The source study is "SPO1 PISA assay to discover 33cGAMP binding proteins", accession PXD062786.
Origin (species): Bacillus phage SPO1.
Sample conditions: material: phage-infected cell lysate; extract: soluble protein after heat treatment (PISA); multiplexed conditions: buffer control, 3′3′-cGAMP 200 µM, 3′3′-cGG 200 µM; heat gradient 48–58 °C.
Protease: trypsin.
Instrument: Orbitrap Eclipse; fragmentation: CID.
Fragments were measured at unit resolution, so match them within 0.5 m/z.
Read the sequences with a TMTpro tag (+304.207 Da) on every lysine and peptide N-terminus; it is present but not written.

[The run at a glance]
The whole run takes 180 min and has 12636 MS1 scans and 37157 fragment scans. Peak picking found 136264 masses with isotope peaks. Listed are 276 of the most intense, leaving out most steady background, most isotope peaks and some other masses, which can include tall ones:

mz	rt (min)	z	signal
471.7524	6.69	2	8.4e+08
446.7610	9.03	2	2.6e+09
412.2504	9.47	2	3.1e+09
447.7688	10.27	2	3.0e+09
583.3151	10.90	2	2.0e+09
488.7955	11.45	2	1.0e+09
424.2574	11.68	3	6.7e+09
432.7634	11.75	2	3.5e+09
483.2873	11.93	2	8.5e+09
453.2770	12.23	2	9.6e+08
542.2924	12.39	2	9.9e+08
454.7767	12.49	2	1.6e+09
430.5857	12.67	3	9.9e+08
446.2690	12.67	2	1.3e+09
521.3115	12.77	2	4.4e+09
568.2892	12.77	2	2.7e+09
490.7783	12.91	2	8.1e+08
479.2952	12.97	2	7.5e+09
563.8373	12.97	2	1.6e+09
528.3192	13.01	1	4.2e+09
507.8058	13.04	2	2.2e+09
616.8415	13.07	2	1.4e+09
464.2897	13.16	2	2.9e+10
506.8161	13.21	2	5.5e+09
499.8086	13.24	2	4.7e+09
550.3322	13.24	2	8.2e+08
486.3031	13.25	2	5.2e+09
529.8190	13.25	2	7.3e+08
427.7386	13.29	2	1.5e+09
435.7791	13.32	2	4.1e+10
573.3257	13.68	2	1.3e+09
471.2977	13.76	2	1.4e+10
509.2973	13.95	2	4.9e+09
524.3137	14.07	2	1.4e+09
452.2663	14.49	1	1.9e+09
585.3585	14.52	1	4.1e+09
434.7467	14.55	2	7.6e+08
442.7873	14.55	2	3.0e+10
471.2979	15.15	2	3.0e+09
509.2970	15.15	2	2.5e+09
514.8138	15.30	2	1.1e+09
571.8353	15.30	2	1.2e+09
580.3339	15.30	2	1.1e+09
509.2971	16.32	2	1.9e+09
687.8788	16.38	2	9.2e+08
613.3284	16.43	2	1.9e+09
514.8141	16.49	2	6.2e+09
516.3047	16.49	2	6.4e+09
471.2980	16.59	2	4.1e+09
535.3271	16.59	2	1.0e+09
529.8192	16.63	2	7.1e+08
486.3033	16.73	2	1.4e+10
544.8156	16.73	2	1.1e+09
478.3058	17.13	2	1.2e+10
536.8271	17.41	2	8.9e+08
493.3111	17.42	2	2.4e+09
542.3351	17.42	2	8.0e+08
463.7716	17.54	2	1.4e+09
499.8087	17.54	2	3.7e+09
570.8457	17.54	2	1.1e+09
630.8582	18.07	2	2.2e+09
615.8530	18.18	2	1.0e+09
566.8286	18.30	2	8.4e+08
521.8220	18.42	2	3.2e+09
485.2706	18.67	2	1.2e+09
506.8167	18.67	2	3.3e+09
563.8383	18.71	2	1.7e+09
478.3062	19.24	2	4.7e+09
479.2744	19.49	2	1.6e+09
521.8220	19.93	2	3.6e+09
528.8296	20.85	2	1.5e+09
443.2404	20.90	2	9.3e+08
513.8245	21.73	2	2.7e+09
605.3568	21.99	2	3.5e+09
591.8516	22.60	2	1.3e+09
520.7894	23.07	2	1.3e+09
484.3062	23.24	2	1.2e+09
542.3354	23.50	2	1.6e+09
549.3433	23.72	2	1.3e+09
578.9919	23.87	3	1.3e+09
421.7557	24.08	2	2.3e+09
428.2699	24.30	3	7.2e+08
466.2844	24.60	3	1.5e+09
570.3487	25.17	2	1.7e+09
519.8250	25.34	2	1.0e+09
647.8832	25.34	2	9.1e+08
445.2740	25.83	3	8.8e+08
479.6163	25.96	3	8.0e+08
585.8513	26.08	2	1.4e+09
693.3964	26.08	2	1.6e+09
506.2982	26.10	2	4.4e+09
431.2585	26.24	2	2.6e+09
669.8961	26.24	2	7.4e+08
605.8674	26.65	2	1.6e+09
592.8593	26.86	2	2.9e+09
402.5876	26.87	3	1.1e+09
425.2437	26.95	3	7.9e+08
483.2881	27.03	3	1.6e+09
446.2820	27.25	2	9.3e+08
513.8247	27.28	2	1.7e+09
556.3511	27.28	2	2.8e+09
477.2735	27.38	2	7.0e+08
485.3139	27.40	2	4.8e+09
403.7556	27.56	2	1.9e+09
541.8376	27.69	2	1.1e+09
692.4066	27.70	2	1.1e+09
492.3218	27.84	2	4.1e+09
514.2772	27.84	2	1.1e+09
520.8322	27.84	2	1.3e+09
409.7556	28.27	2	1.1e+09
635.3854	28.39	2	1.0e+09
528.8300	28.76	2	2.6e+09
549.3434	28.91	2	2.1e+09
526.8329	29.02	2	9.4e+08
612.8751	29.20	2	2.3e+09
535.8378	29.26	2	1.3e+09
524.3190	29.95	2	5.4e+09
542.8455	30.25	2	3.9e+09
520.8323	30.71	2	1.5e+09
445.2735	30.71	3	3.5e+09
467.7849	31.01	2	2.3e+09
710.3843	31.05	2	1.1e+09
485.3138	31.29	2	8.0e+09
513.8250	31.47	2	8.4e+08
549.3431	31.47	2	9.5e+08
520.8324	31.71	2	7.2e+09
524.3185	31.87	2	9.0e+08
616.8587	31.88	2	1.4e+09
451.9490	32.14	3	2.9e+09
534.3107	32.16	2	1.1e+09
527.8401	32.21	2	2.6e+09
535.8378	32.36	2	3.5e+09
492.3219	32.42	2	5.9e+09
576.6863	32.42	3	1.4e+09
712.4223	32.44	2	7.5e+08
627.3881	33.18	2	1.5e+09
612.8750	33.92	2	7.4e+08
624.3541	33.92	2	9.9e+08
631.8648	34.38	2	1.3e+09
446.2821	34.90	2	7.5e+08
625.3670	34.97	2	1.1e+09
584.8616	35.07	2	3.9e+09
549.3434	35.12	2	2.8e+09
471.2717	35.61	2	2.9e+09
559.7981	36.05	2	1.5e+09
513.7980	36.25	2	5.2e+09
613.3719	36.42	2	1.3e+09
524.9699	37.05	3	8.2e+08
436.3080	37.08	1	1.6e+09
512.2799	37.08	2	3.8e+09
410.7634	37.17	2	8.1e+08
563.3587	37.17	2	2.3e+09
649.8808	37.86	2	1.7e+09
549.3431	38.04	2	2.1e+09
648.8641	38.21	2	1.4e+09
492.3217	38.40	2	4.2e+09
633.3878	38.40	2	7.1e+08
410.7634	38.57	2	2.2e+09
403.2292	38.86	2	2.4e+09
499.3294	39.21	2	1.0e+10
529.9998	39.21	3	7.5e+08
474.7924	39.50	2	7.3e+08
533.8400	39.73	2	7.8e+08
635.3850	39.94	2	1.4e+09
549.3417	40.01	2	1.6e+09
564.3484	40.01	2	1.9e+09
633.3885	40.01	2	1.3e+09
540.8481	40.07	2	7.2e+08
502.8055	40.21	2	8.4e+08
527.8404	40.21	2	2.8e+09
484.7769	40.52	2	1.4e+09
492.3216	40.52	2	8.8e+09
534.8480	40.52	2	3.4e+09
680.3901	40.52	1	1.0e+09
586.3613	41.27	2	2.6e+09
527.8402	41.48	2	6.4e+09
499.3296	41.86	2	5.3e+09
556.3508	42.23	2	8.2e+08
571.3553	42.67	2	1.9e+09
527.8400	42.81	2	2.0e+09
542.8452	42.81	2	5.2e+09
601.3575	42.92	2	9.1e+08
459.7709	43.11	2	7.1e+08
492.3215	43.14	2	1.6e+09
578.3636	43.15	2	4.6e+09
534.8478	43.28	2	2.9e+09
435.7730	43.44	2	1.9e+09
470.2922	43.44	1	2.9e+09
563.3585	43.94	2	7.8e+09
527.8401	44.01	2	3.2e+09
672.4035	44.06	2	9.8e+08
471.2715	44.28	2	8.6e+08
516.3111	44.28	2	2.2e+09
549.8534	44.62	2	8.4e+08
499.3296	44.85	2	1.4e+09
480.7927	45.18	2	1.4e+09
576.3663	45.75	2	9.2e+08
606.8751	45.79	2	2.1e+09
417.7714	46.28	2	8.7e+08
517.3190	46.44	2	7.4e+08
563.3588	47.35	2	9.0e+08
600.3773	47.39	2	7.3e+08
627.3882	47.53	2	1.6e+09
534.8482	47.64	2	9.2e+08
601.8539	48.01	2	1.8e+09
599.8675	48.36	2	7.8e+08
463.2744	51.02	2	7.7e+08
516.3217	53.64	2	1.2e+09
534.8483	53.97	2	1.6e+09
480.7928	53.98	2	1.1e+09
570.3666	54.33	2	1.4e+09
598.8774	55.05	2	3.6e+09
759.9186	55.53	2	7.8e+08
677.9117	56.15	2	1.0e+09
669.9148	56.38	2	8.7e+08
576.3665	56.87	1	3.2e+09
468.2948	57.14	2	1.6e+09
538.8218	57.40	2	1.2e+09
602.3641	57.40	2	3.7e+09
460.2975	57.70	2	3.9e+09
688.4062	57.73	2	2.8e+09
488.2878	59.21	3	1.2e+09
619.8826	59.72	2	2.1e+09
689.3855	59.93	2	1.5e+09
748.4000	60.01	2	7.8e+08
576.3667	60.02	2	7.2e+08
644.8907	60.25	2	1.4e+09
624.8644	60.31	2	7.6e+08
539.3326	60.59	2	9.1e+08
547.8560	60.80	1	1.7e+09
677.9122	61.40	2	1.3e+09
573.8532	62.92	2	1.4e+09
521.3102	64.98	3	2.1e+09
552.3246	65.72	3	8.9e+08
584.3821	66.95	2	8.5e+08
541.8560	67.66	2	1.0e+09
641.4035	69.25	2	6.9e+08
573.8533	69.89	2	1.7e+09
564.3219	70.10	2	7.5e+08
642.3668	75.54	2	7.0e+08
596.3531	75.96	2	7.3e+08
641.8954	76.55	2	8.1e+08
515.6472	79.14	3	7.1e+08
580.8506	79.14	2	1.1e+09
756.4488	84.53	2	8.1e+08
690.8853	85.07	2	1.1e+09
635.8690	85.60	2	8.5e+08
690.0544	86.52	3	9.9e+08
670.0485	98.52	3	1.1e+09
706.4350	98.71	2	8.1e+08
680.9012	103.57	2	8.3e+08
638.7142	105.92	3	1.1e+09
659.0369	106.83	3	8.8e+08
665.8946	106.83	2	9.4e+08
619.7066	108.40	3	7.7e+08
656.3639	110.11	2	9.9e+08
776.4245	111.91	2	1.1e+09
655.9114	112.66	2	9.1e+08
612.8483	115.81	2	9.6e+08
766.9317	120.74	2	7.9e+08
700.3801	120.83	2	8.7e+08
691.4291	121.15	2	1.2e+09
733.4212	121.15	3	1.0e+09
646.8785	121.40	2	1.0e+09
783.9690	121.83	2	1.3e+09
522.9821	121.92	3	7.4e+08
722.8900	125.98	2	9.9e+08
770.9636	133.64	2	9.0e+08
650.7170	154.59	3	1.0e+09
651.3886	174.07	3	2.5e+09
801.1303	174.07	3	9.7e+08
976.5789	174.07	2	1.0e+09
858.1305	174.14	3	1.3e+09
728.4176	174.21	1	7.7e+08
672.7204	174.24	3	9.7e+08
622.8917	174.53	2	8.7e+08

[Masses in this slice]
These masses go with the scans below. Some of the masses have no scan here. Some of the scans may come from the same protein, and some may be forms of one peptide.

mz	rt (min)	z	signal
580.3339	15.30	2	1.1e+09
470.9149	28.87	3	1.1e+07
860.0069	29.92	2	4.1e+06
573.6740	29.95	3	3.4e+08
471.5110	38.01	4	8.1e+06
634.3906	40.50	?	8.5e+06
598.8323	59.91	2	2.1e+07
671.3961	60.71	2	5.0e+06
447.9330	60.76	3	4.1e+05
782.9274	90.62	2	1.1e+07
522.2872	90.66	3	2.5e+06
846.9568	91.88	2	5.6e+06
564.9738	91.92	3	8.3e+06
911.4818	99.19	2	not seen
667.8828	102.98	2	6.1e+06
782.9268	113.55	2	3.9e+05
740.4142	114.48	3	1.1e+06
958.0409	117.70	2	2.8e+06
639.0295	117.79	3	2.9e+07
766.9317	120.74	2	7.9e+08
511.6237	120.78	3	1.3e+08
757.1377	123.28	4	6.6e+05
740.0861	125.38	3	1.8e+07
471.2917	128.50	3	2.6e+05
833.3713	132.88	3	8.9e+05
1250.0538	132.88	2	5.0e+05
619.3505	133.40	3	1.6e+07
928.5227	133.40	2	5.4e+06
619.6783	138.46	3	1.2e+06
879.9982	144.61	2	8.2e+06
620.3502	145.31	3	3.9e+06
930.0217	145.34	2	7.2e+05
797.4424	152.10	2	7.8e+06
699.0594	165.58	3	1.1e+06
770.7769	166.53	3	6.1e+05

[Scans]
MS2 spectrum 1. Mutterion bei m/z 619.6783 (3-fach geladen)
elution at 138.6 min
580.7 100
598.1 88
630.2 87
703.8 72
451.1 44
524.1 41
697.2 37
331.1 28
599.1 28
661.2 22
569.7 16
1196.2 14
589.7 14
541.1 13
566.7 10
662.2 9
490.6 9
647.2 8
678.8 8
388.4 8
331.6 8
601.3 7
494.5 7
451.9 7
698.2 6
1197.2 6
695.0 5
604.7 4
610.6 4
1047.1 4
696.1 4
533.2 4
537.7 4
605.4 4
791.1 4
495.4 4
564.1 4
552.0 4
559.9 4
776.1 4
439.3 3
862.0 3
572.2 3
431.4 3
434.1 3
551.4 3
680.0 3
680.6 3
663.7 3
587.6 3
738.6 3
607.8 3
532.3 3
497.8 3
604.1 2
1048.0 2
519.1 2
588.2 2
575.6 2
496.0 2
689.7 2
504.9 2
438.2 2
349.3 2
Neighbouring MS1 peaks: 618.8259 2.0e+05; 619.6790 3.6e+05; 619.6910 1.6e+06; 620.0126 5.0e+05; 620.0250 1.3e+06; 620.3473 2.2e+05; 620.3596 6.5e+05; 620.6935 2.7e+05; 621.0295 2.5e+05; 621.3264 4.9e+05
Peak labels: y3++ (331.1); y1-NH3 (434.1); y5++ (439.3); y1 (451.1); y1 iso1 (451.9); b6++ (490.6); b2 (533.2); b7++ (541.1); y2 (564.1); b8-H2O++ or y8++ (589.7); b9++ (647.2); y3 (661.2); b10++ (703.8); y4 (776.1); b8 (1196.2); b8 iso1 (1197.2)
Hits:
1. N(deam)LFGNETDPIK (low)
2. NLFGN(deam)ETDPIK (low)

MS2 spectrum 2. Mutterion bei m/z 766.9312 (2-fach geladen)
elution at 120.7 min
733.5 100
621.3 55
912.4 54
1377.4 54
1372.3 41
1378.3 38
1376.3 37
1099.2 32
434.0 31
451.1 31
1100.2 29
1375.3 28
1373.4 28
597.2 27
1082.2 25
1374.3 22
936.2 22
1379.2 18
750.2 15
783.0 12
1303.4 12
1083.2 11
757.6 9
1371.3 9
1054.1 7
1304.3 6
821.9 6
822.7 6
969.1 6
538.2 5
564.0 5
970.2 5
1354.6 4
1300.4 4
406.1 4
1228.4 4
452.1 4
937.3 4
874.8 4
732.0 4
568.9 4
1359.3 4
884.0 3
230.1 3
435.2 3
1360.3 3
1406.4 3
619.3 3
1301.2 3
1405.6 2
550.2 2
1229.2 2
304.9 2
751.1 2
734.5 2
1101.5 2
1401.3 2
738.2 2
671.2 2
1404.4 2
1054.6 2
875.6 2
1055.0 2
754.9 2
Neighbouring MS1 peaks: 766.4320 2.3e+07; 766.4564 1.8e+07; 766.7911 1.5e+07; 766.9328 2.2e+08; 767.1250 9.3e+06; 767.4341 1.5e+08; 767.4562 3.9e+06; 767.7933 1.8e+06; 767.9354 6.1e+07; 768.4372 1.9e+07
Peak labels: a1 (406.1); b1 (434.0); b1 iso1 (435.2); y1 (451.1); y1 iso1 (452.1); y6++ (550.2); y2 (564.0); b2 (597.2); y3 (621.3); y4 (750.2); y4 iso1 (751.1); precursor-H2O++ (757.6); b3 (783.0); b4 (912.4); y5 (936.2); y5 iso1 (937.3); b5 (969.1); b6 (1082.2); b6 iso1 (1083.2); y6 (1099.2)
Hits:
1. EYWEGLK (very high)

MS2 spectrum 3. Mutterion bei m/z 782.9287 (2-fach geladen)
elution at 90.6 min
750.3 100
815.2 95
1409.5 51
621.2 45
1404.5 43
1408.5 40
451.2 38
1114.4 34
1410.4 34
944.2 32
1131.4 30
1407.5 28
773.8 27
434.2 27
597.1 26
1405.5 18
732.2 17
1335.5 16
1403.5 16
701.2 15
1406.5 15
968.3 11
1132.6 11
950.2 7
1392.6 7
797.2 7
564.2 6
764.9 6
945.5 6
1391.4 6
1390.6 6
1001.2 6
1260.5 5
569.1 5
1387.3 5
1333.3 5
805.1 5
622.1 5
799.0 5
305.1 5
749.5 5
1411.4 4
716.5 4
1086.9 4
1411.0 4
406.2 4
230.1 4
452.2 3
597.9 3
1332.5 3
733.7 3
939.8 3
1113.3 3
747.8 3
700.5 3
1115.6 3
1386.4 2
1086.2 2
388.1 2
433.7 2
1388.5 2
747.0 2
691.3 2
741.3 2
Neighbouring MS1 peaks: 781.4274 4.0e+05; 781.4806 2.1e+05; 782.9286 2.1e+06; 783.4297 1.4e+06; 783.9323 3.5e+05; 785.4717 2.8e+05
Relative to scan 2, the neutral mass is about 32.00 Da heavier. The peaks in common include scan 2's b2, y1, y2, y3 and y4. Shifted by that mass: that scan's b3 to 815.2, b4 to 944.2, b5 to 1001.2, b6 to 1114.4, y5 to 968.3.
Peak labels: a1 (406.2); b1 or y1-NH3 (434.2); y1 (451.2); y1 iso1 (452.2); y2 (564.2); a2 (569.1); b2 (597.1); b2 iso1 (597.9); y3 (621.2); y3 iso1 (622.1); y4 (750.3); precursor-H2O++ (773.8); b3-H2O (797.2); b3 (815.2); b4 (944.2); y5 (968.3); b5 (1001.2); y6-H2O (1113.3); b6 (1114.4); y6 (1131.4); y6 iso1 (1132.6)
Hits:
1. EYW(diox)EGLK (high)

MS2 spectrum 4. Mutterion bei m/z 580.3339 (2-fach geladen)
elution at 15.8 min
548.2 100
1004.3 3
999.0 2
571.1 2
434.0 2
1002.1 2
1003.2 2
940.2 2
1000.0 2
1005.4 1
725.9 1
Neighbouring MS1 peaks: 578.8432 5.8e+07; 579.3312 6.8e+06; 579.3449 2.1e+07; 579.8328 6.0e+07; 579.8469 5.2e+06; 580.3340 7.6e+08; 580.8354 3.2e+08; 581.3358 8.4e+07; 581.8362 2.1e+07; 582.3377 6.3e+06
Peak labels: none made
Hits: no reliable match

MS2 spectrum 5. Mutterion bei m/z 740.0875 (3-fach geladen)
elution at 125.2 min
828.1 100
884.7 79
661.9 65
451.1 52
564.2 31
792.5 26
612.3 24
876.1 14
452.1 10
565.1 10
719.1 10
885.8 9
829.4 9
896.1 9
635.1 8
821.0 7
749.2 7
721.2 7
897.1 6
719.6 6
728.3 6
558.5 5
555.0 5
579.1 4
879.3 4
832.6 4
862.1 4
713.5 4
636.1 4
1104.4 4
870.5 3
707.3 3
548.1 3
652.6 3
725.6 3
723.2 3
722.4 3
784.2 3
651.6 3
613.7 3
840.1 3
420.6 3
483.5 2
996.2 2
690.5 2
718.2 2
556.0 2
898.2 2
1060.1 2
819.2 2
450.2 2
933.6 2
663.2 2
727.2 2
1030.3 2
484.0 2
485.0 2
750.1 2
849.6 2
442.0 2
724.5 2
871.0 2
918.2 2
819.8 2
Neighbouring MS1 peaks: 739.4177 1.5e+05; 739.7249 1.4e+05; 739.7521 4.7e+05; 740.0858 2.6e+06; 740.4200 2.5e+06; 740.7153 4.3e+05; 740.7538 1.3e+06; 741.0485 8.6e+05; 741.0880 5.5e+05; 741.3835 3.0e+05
Peak labels: y1 (451.1); y1 iso1 (452.1); b6++ (483.5); b7++ (548.1); b2 (555.0); b2 iso1 (556.0); y2 (564.2); y2 iso1 (565.1); b8++ (612.3); y3 (635.1); y3 iso1 (636.1); b9++ (661.9); b4 (723.2); y4 (749.2); y4 iso1 (750.1); b11++ (792.5); b12++ (828.1); b13++ (884.7); y5 (896.1); y5 iso1 (897.1)
Hits:
1. HLPAQDEQVFNAIK (very high)

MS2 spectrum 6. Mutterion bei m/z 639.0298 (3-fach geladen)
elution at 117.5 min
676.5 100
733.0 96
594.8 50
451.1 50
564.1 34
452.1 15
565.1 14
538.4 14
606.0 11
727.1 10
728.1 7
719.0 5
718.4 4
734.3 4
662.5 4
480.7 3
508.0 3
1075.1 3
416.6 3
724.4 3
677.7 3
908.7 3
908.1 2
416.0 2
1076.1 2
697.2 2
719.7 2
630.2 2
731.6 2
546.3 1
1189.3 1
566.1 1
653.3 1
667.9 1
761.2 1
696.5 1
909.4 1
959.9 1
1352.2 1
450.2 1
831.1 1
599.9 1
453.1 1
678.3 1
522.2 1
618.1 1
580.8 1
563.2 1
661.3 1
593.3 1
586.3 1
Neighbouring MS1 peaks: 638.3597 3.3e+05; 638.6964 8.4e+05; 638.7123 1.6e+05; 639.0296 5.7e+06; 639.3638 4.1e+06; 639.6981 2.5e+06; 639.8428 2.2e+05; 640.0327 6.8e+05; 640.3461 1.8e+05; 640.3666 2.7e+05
Peak labels: b6++ (416.0); y1 (451.1); y1 iso1 (452.1); b7++ (480.7); b8++ (538.4); y2 (564.1); y2 iso1 (565.1); b9++ (594.8); b10++ (676.5); y3 (727.1); b11++ (733.0); b8 (1075.1); b8 iso1 (1076.1)
Hits:
1. GQGANVEDLYIK (very high)

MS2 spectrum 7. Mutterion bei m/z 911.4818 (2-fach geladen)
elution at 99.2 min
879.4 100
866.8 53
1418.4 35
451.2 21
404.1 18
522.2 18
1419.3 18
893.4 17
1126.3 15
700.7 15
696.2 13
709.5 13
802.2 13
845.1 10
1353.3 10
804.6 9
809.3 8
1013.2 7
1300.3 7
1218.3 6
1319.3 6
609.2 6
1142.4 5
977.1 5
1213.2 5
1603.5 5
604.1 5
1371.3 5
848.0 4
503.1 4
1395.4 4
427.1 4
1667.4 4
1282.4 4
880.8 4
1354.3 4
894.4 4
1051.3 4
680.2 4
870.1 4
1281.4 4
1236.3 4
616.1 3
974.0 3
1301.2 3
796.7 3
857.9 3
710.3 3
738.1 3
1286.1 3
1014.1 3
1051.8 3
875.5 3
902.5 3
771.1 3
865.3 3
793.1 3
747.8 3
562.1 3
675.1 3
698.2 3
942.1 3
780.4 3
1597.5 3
Peak labels: y1 (451.2); y2 (522.2); b3 (680.2); y4 (738.1); b4 (809.3); y7 (1013.2); y7 iso1 (1014.1); y8 (1142.4); b9-H2O (1282.4); b9 (1300.3); b9 iso1 (1301.2); b10-H2O or y10-NH3 (1353.3); b10 (1371.3)
Hits:
1. M(ox)LDEAGFTDAK (high)

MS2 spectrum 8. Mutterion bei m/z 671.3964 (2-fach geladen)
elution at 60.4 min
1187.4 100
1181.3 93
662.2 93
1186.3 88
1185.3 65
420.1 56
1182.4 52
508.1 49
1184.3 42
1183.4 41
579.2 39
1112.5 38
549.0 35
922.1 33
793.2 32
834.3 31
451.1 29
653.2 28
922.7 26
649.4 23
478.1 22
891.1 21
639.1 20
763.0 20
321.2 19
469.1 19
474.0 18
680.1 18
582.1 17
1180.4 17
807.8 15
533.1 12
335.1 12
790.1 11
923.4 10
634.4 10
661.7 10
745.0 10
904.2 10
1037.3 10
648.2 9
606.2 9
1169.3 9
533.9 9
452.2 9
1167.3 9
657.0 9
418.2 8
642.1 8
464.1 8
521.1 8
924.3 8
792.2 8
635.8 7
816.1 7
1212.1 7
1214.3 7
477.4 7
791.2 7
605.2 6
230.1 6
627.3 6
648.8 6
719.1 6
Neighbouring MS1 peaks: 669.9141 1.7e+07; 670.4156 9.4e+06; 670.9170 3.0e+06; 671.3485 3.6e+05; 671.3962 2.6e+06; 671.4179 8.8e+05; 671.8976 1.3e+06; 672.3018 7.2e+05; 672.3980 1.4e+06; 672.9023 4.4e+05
Peak labels: b1 (420.1); y1 (451.1); y1 iso1 (452.2); y2 (508.1); a2 (521.1); b2 (549.0); y3 (579.2); y4 (680.1); b4 (763.0); y5 (793.2); b5-H2O (816.1); b5 (834.3); b6 (891.1); y6 (922.1)
Hits:
1. DELTAGK (very high)

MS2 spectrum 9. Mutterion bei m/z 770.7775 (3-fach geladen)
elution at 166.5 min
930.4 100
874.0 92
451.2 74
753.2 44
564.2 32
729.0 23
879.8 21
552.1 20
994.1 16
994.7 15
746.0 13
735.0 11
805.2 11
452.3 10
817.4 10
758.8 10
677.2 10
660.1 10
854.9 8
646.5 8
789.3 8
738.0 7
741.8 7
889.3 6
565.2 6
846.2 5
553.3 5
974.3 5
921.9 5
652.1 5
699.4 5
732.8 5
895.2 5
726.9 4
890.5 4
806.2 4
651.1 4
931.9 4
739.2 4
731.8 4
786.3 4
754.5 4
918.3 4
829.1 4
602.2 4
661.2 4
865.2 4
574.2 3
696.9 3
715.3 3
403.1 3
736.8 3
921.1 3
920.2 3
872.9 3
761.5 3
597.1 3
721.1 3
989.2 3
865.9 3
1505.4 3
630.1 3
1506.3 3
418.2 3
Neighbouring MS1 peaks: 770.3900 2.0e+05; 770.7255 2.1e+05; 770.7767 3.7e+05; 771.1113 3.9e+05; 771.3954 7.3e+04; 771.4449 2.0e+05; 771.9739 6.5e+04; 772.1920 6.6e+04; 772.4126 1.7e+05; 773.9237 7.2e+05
Peak labels: y4++ (403.1); y1 (451.2); y1 iso1 (452.3); y2 (564.2); y2 iso1 (565.2); y7++ (574.2); b3 (660.1); b3 iso1 (661.2); y3 (677.2); b10++ (753.2); y4 (805.2); y4 iso1 (806.2); b11++ (817.4); b12++ (874.0); b5 (920.2); b13++ (930.4); b10 (1505.4); b10 iso1 (1506.3)
Hits:
1. ELLPYNEENVQLIK (very high)

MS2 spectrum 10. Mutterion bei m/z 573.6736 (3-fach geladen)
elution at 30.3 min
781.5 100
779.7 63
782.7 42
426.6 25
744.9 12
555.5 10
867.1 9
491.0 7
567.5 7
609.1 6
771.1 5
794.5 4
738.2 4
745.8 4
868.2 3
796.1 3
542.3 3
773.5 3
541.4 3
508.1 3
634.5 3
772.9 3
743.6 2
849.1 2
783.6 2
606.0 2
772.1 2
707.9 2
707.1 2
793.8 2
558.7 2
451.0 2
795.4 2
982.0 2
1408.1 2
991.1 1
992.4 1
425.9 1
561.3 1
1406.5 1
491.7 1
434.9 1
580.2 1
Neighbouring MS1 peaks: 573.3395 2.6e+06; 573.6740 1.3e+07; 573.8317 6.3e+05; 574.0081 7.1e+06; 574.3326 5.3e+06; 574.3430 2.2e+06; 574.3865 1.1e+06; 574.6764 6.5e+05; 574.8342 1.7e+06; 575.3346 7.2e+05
Peak labels: b2++ (426.6); y2 (508.1); b4++ (555.5); precursor-H2O+++ (567.5); y3 (609.1); b6++ (634.5); y4 (738.2); y5 (867.1); y5 iso1 (868.2)
Hits:
1. KDEETGK (very high)

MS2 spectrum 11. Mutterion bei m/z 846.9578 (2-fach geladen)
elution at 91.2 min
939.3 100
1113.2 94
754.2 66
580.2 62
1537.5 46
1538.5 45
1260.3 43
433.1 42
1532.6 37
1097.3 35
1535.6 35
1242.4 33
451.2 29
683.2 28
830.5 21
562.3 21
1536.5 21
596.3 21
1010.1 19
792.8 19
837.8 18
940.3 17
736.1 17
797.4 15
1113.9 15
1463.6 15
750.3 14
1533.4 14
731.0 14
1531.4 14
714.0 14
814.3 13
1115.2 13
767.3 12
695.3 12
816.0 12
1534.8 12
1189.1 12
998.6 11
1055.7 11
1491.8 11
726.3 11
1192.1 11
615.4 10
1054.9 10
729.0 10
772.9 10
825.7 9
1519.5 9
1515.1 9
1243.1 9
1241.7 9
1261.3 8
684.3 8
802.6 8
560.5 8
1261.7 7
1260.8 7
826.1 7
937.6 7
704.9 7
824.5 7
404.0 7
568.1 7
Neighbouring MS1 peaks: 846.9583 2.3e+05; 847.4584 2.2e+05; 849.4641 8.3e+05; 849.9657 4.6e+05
Peak labels: b1 (433.1); y1 (451.2); a2 (568.1); y2 (580.2); b2 (596.3); b3 (683.2); b3 iso1 (684.3); y3 (695.3); a4 (726.3); b4 (754.2); precursor-H2O++ (837.8); y5 (939.3); y5 iso1 (940.3); b6 (998.6); y6 (1010.1); y7 (1097.3); b7 (1113.2); b8 (1242.4); y8 (1260.3)
Hits:
1. QYSAPFDEK (very high)

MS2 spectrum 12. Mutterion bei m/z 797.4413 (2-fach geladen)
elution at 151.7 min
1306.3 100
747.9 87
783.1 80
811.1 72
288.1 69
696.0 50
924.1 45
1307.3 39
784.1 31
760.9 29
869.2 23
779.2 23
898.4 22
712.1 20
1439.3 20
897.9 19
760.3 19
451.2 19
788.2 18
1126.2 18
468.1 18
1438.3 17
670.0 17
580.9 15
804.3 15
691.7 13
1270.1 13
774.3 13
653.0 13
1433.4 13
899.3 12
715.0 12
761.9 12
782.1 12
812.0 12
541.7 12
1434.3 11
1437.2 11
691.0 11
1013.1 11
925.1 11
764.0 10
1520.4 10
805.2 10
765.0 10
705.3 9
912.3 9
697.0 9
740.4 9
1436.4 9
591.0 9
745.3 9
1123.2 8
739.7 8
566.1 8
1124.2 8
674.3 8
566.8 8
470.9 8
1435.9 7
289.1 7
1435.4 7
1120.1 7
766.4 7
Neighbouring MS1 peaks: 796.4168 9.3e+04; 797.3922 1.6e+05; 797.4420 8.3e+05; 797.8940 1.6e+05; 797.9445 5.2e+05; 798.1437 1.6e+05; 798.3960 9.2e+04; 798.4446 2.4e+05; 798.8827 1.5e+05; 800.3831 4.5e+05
Peak labels: b1 (468.1); b2 (580.9); y6-NH3 (653.0); y6 (670.0); b3 (696.0); b3 iso1 (697.0); y7 (783.1); y7 iso1 (784.1); precursor-H2O++ (788.2); b4 (811.1); b4 iso1 (812.0); b5 (924.1); b5 iso1 (925.1); y9 (1013.1); y10 (1126.2); b9 (1306.3); b9 iso1 (1307.3)
Hits:
1. YLDDIPVADIR (very high)

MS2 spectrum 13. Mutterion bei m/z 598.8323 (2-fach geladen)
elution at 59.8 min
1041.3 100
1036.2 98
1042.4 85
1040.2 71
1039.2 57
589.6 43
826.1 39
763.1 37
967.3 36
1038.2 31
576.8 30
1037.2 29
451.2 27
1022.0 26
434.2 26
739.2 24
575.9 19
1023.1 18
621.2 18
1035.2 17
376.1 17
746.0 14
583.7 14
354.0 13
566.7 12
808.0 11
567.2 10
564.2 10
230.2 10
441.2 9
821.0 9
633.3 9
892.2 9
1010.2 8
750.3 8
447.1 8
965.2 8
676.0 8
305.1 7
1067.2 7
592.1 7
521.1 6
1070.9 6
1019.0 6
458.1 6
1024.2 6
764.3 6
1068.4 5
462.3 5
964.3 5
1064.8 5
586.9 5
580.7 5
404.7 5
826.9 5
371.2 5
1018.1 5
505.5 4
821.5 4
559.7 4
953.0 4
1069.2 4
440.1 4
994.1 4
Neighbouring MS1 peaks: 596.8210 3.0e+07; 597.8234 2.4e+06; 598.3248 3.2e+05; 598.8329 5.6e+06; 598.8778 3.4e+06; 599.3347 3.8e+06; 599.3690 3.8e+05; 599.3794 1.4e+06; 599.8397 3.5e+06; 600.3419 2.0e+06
Peak labels: y3-NH3 (354.0); y3 (371.2); b1 (434.2); y4-H2O (440.1); y4 (458.1); b2 (521.1); a3 (564.2); precursor-H2O++ (589.6); b3 (592.1); b4 (739.2); y7 (763.1); b5 (826.1); b5 iso1 (826.9)
Hits:
1. ESAFSPVR (high)

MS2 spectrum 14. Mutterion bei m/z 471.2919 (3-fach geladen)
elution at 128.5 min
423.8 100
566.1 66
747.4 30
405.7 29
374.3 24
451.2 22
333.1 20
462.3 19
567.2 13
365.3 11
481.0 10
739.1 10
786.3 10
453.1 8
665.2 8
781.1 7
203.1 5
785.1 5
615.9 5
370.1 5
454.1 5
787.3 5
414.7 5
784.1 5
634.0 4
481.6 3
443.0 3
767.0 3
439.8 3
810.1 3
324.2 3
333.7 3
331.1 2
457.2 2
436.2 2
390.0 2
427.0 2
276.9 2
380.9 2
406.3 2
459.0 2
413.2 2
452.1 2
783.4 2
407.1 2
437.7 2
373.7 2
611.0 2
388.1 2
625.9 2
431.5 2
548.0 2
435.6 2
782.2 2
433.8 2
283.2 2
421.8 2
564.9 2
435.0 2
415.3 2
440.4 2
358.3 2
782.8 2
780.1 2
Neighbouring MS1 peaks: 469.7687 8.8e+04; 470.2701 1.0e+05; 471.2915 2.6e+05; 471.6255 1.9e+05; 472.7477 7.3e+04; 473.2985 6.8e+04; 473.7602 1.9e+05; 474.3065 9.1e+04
Peak labels: y3++ (333.1); b4-H2O++ (365.3); b4++ (374.3); b5++ (423.8); y1 (451.2); y1 iso1 (452.1); b6++ (481.0); y2 (566.1); y2 iso1 (567.2); y3 (665.2); b4 (747.4)
Hits:
1. LESLVDK (very low)

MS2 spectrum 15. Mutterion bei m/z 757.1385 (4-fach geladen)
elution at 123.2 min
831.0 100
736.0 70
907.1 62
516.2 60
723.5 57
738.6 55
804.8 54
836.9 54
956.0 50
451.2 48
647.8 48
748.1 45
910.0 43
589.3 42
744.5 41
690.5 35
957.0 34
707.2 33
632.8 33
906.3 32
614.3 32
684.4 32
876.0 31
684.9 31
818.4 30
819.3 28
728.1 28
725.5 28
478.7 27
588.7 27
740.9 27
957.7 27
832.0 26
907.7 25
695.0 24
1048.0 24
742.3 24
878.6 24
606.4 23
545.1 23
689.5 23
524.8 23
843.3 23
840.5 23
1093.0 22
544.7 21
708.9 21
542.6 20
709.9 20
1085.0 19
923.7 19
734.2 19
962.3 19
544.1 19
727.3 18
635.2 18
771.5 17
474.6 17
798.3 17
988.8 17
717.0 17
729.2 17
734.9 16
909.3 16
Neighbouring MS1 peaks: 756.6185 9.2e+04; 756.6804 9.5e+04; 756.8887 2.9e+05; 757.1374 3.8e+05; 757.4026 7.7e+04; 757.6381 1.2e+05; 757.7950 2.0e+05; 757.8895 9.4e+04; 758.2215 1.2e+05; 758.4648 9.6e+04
Peak labels: none made
Hits: unidentified

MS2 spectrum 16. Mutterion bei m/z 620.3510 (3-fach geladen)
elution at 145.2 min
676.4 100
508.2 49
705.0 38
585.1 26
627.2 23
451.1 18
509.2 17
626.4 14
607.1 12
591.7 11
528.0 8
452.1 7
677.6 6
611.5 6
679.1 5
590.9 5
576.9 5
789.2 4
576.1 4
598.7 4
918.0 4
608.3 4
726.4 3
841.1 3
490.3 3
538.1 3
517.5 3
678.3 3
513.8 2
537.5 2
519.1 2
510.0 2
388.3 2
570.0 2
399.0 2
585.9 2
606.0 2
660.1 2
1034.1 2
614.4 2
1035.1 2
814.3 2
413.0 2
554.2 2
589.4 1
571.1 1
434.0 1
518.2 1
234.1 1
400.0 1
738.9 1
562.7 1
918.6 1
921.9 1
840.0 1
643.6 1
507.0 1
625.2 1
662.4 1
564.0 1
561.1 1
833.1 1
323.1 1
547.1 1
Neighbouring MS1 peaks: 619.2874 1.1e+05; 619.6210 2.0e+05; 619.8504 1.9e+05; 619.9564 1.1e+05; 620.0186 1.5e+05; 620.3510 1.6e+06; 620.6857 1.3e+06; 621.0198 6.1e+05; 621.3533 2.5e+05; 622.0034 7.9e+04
Peak labels: y1 (451.1); y1 iso1 (452.1); y2-H2O (490.3); y2 (508.2); y2 iso1 (509.2); y8++ (585.1); b7++ (591.7); b9++ (676.4); y4 (678.3); b10++ (705.0)
Hits:
1. EQEETFLIGGK (high)

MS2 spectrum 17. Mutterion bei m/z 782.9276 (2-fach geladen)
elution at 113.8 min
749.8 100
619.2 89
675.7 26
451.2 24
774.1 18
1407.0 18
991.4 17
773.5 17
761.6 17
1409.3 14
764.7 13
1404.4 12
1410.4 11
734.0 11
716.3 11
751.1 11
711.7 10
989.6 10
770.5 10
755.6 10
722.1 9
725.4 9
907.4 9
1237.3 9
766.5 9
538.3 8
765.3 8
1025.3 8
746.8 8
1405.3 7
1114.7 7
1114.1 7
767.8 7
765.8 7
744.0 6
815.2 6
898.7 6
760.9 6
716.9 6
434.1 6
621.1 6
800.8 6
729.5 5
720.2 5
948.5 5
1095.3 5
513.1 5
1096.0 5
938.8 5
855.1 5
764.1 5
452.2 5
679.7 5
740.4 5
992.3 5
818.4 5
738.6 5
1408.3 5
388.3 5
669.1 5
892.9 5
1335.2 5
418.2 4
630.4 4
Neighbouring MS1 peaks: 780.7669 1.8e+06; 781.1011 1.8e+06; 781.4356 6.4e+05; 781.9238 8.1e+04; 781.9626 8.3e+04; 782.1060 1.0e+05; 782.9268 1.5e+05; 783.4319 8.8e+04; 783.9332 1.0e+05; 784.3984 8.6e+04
Peak labels: none made
Hits: unassigned

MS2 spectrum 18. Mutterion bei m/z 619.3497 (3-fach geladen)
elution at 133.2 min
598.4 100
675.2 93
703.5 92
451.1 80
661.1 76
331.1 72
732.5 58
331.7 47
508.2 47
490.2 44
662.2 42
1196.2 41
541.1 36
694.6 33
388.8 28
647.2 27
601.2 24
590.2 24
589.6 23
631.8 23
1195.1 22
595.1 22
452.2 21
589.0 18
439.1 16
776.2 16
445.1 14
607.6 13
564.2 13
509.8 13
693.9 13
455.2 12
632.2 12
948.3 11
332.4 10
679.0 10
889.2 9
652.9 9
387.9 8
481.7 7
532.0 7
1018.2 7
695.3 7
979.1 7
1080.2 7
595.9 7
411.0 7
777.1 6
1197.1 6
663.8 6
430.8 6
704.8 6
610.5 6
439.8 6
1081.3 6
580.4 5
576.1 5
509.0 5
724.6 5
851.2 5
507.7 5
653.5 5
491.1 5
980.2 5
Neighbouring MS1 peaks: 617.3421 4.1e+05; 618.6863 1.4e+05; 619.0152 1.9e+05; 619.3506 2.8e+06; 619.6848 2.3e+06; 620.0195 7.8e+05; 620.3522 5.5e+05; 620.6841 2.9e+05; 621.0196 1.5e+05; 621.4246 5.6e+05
Peak labels: y3++ (331.1); y4++ (388.8); y5++ (439.1); y1 (451.1); y1 iso1 (452.2); b6++ (490.2); b7++ (541.1); y2 (564.2); y8++ or b8-H2O++ (589.0); b8++ (598.4); b9++ (647.2); y9-H2O++ (653.5); y3 (661.1); y3 iso1 (662.2); b3 (679.0); b10++ (703.5); y4 (776.2); y4 iso1 (777.1); b6 (979.1); b6 iso1 (980.2); b7 (1080.2); b7 iso1 (1081.3); b8 (1195.1)
Hits:
1. NLFGNETDPIK (very high)

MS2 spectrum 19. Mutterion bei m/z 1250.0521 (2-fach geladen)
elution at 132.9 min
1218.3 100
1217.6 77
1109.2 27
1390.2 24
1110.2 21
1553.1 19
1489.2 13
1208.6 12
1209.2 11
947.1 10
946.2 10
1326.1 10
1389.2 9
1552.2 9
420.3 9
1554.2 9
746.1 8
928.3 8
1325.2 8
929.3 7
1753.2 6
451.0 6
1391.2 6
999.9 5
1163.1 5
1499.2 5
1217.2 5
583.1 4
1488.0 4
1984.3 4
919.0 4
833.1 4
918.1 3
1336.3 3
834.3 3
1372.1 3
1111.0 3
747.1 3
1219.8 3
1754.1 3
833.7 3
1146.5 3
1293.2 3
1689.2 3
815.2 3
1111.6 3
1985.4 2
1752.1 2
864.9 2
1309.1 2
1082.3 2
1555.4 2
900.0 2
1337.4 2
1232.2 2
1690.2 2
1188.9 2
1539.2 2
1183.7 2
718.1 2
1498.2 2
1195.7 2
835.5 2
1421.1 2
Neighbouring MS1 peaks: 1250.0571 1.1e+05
Peak labels: b1 (420.3); y3 (451.0); b2 (583.1); a3 (718.1); b3 (746.1); b3 iso1 (747.1); b4-H2O (815.2); b4 (833.1); a5 (918.1); b5-H2O (928.3); b5 (946.2); b6 (1109.2); b6 iso1 (1110.2); y9 (1163.1); y11-NH3 (1372.1); y11 (1389.2); y12 (1552.2)
Hits:
1. DYYSIYPEYGTM(ox)EDFER with an M+1 precursor (very high)

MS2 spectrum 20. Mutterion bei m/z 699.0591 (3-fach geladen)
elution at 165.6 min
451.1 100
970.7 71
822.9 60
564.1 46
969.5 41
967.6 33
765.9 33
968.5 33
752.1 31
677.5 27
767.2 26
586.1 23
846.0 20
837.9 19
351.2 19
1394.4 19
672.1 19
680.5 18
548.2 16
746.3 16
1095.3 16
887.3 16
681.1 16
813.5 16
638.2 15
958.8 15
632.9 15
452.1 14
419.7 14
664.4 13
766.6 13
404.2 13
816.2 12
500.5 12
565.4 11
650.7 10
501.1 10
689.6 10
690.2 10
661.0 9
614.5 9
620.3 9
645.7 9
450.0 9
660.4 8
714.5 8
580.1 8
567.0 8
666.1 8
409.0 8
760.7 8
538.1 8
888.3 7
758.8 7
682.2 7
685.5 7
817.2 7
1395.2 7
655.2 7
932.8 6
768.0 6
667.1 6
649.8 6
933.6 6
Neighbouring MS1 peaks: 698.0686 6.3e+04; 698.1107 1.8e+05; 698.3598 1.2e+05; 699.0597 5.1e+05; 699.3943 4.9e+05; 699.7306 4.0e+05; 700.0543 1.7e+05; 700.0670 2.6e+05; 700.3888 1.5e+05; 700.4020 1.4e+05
Peak labels: y3++ (351.2); b1 (404.2); y4++ (409.0); b5++ or y8+++ (419.7); y1 (451.1); y1 iso1 (452.1); y6++ (500.5); b7++ (548.2); y2 (564.1); y7++ (565.4); b2 (567.0); b3 (638.2); b11++ (765.9); b4 (767.2); b4 iso1 (768.0); y4 (816.2); y4 iso1 (817.2); b12++ (822.9); y5 (887.3); y5 iso1 (888.3); b7 (1095.3); b10 (1394.4); b10 iso1 (1395.2)
Hits:
1. VYAEAQEIADHLK (very high)

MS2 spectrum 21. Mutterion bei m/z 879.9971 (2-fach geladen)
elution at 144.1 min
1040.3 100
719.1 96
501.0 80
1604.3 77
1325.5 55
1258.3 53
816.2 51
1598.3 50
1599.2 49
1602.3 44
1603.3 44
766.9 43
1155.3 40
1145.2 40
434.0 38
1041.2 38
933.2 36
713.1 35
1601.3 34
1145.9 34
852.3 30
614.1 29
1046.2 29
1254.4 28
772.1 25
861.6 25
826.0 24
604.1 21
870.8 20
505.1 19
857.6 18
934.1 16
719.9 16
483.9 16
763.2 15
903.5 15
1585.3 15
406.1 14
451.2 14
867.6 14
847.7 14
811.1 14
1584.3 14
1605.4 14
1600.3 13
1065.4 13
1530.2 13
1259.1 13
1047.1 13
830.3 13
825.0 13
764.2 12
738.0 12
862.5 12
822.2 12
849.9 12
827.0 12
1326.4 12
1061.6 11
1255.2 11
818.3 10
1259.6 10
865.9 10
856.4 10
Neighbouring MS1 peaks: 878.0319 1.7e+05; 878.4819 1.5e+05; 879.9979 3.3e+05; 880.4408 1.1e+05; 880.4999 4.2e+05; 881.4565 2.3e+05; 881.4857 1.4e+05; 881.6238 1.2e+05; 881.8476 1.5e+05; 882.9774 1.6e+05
Peak labels: a1 (406.1); b1 (434.0); y4-NH3 (483.9); y4 (501.0); b2 (505.1); b3 (604.1); y5 (614.1); y6 (713.1); b4 (719.1); b4 iso1 (719.9); precursor-H2O++ (870.8); b6 (933.2); b6 iso1 (934.1); y9 (1040.3); y9 iso1 (1041.2); b7 (1046.2); b7 iso1 (1047.1); b8 (1145.2); y10 (1155.3); y11 (1254.4); y11 iso1 (1255.2); b9 (1258.3); b9 iso1 (1259.1); y12 (1325.5); y12 iso1 (1326.4)
Hits:
1. EAVDTLIVIPNDR (very high)

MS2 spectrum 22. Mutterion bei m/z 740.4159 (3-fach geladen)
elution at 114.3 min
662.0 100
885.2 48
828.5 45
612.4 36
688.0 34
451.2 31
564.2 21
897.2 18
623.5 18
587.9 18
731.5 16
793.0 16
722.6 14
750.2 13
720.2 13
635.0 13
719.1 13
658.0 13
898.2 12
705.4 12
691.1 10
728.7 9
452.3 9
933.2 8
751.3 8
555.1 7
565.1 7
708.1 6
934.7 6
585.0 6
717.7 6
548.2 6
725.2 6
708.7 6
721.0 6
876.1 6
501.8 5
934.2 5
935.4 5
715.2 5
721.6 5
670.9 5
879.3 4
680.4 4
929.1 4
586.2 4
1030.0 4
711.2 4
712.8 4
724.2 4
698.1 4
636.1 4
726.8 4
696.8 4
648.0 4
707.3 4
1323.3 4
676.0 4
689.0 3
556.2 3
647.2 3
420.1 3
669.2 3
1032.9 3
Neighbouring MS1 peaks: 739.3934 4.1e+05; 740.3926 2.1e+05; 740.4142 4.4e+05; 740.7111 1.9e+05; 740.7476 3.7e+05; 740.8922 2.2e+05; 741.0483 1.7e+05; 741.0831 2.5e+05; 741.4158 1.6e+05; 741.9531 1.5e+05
Relative to scan 5, this peptide measures about 0.99 Da heavier. The peaks in common include scan 5's b7++, b8++, b9++, b11++, b12++, y1, y2 and y3.
Peak labels: y1 (451.2); y1 iso1 (452.3); b7++ (548.2); b2 (555.1); b2 iso1 (556.2); y2 (564.2); y2 iso1 (565.1); b8++ (612.4); y3 (635.0); y3 iso1 (636.1); b9++ (662.0); y4 (750.2); y4 iso1 (751.3); b11++ (793.0); b12++ (828.5); y5-H2O (879.3); b13++ (885.2); y5 (897.2); y5 iso1 (898.2)
Hits:
1. HLPAQDEQVFN(deam)AIK (very high)

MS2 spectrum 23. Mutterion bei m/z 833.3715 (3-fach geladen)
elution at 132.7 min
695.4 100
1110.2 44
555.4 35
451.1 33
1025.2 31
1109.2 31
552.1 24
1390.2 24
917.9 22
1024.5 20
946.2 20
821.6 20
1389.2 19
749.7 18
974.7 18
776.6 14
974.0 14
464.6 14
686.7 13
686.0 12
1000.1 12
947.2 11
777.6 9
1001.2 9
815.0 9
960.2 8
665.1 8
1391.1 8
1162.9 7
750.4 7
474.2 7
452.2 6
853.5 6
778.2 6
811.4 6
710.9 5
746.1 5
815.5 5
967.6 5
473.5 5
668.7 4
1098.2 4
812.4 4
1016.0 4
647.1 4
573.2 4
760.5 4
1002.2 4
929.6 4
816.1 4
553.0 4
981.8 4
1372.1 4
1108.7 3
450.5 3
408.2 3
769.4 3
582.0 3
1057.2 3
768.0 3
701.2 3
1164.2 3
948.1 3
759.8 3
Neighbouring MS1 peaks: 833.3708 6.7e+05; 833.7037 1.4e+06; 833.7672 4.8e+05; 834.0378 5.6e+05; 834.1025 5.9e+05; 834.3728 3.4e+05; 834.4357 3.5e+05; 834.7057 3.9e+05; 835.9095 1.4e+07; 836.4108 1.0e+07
Peak labels: y3 (451.1); y3 iso1 (452.2); b6++ or a2 (555.4); y9++ (582.0); y11-H2O++ (686.0); y11++ (695.4); b3 (746.1); b9++ (749.7); y12++ (776.6); b10++ (778.2); b4-H2O (815.0); b5 (946.2); b5 iso1 (947.2); y8 (1000.1); y8 iso1 (1001.2); b14++ (1024.5); b6 (1109.2); y11 (1389.2)
Hits:
1. DYYSIYPEYGTM(ox)EDFER (very high)

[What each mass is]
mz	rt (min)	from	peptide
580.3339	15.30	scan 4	unassigned
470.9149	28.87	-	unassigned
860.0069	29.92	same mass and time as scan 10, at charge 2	KDEETGK
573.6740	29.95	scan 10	KDEETGK
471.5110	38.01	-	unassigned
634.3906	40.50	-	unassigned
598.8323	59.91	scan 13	ESAFSPVR
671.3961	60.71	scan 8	DELTAGK
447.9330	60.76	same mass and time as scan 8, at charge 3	DELTAGK
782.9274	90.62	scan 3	EYW(diox)EGLK
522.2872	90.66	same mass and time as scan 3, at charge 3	EYW(diox)EGLK
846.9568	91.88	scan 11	QYSAPFDEK
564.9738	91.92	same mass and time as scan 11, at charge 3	QYSAPFDEK
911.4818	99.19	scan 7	M(ox)LDEAGFTDAK
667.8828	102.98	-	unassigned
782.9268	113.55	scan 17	unassigned
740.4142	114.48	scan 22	HLPAQDEQVFN(deam)AIK
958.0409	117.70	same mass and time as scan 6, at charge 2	GQGANVEDLYIK
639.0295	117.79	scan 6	GQGANVEDLYIK
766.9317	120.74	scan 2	EYWEGLK
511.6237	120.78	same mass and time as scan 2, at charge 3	EYWEGLK
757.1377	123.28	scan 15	unassigned
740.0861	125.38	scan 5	HLPAQDEQVFNAIK
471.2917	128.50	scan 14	LESLVDK (only a guess)
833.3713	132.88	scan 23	DYYSIYPEYGTM(ox)EDFER
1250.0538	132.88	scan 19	DYYSIYPEYGTM(ox)EDFER with an M+1 precursor
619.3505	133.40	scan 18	NLFGNETDPIK
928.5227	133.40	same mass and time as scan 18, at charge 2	NLFGNETDPIK
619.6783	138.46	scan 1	N(deam)LFGNETDPIK (site uncertain)
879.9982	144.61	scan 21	EAVDTLIVIPNDR
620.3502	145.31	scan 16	EQEETFLIGGK
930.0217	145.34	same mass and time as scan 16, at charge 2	EQEETFLIGGK
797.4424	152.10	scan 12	YLDDIPVADIR
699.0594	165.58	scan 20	VYAEAQEIADHLK
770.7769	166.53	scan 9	ELLPYNEENVQLIK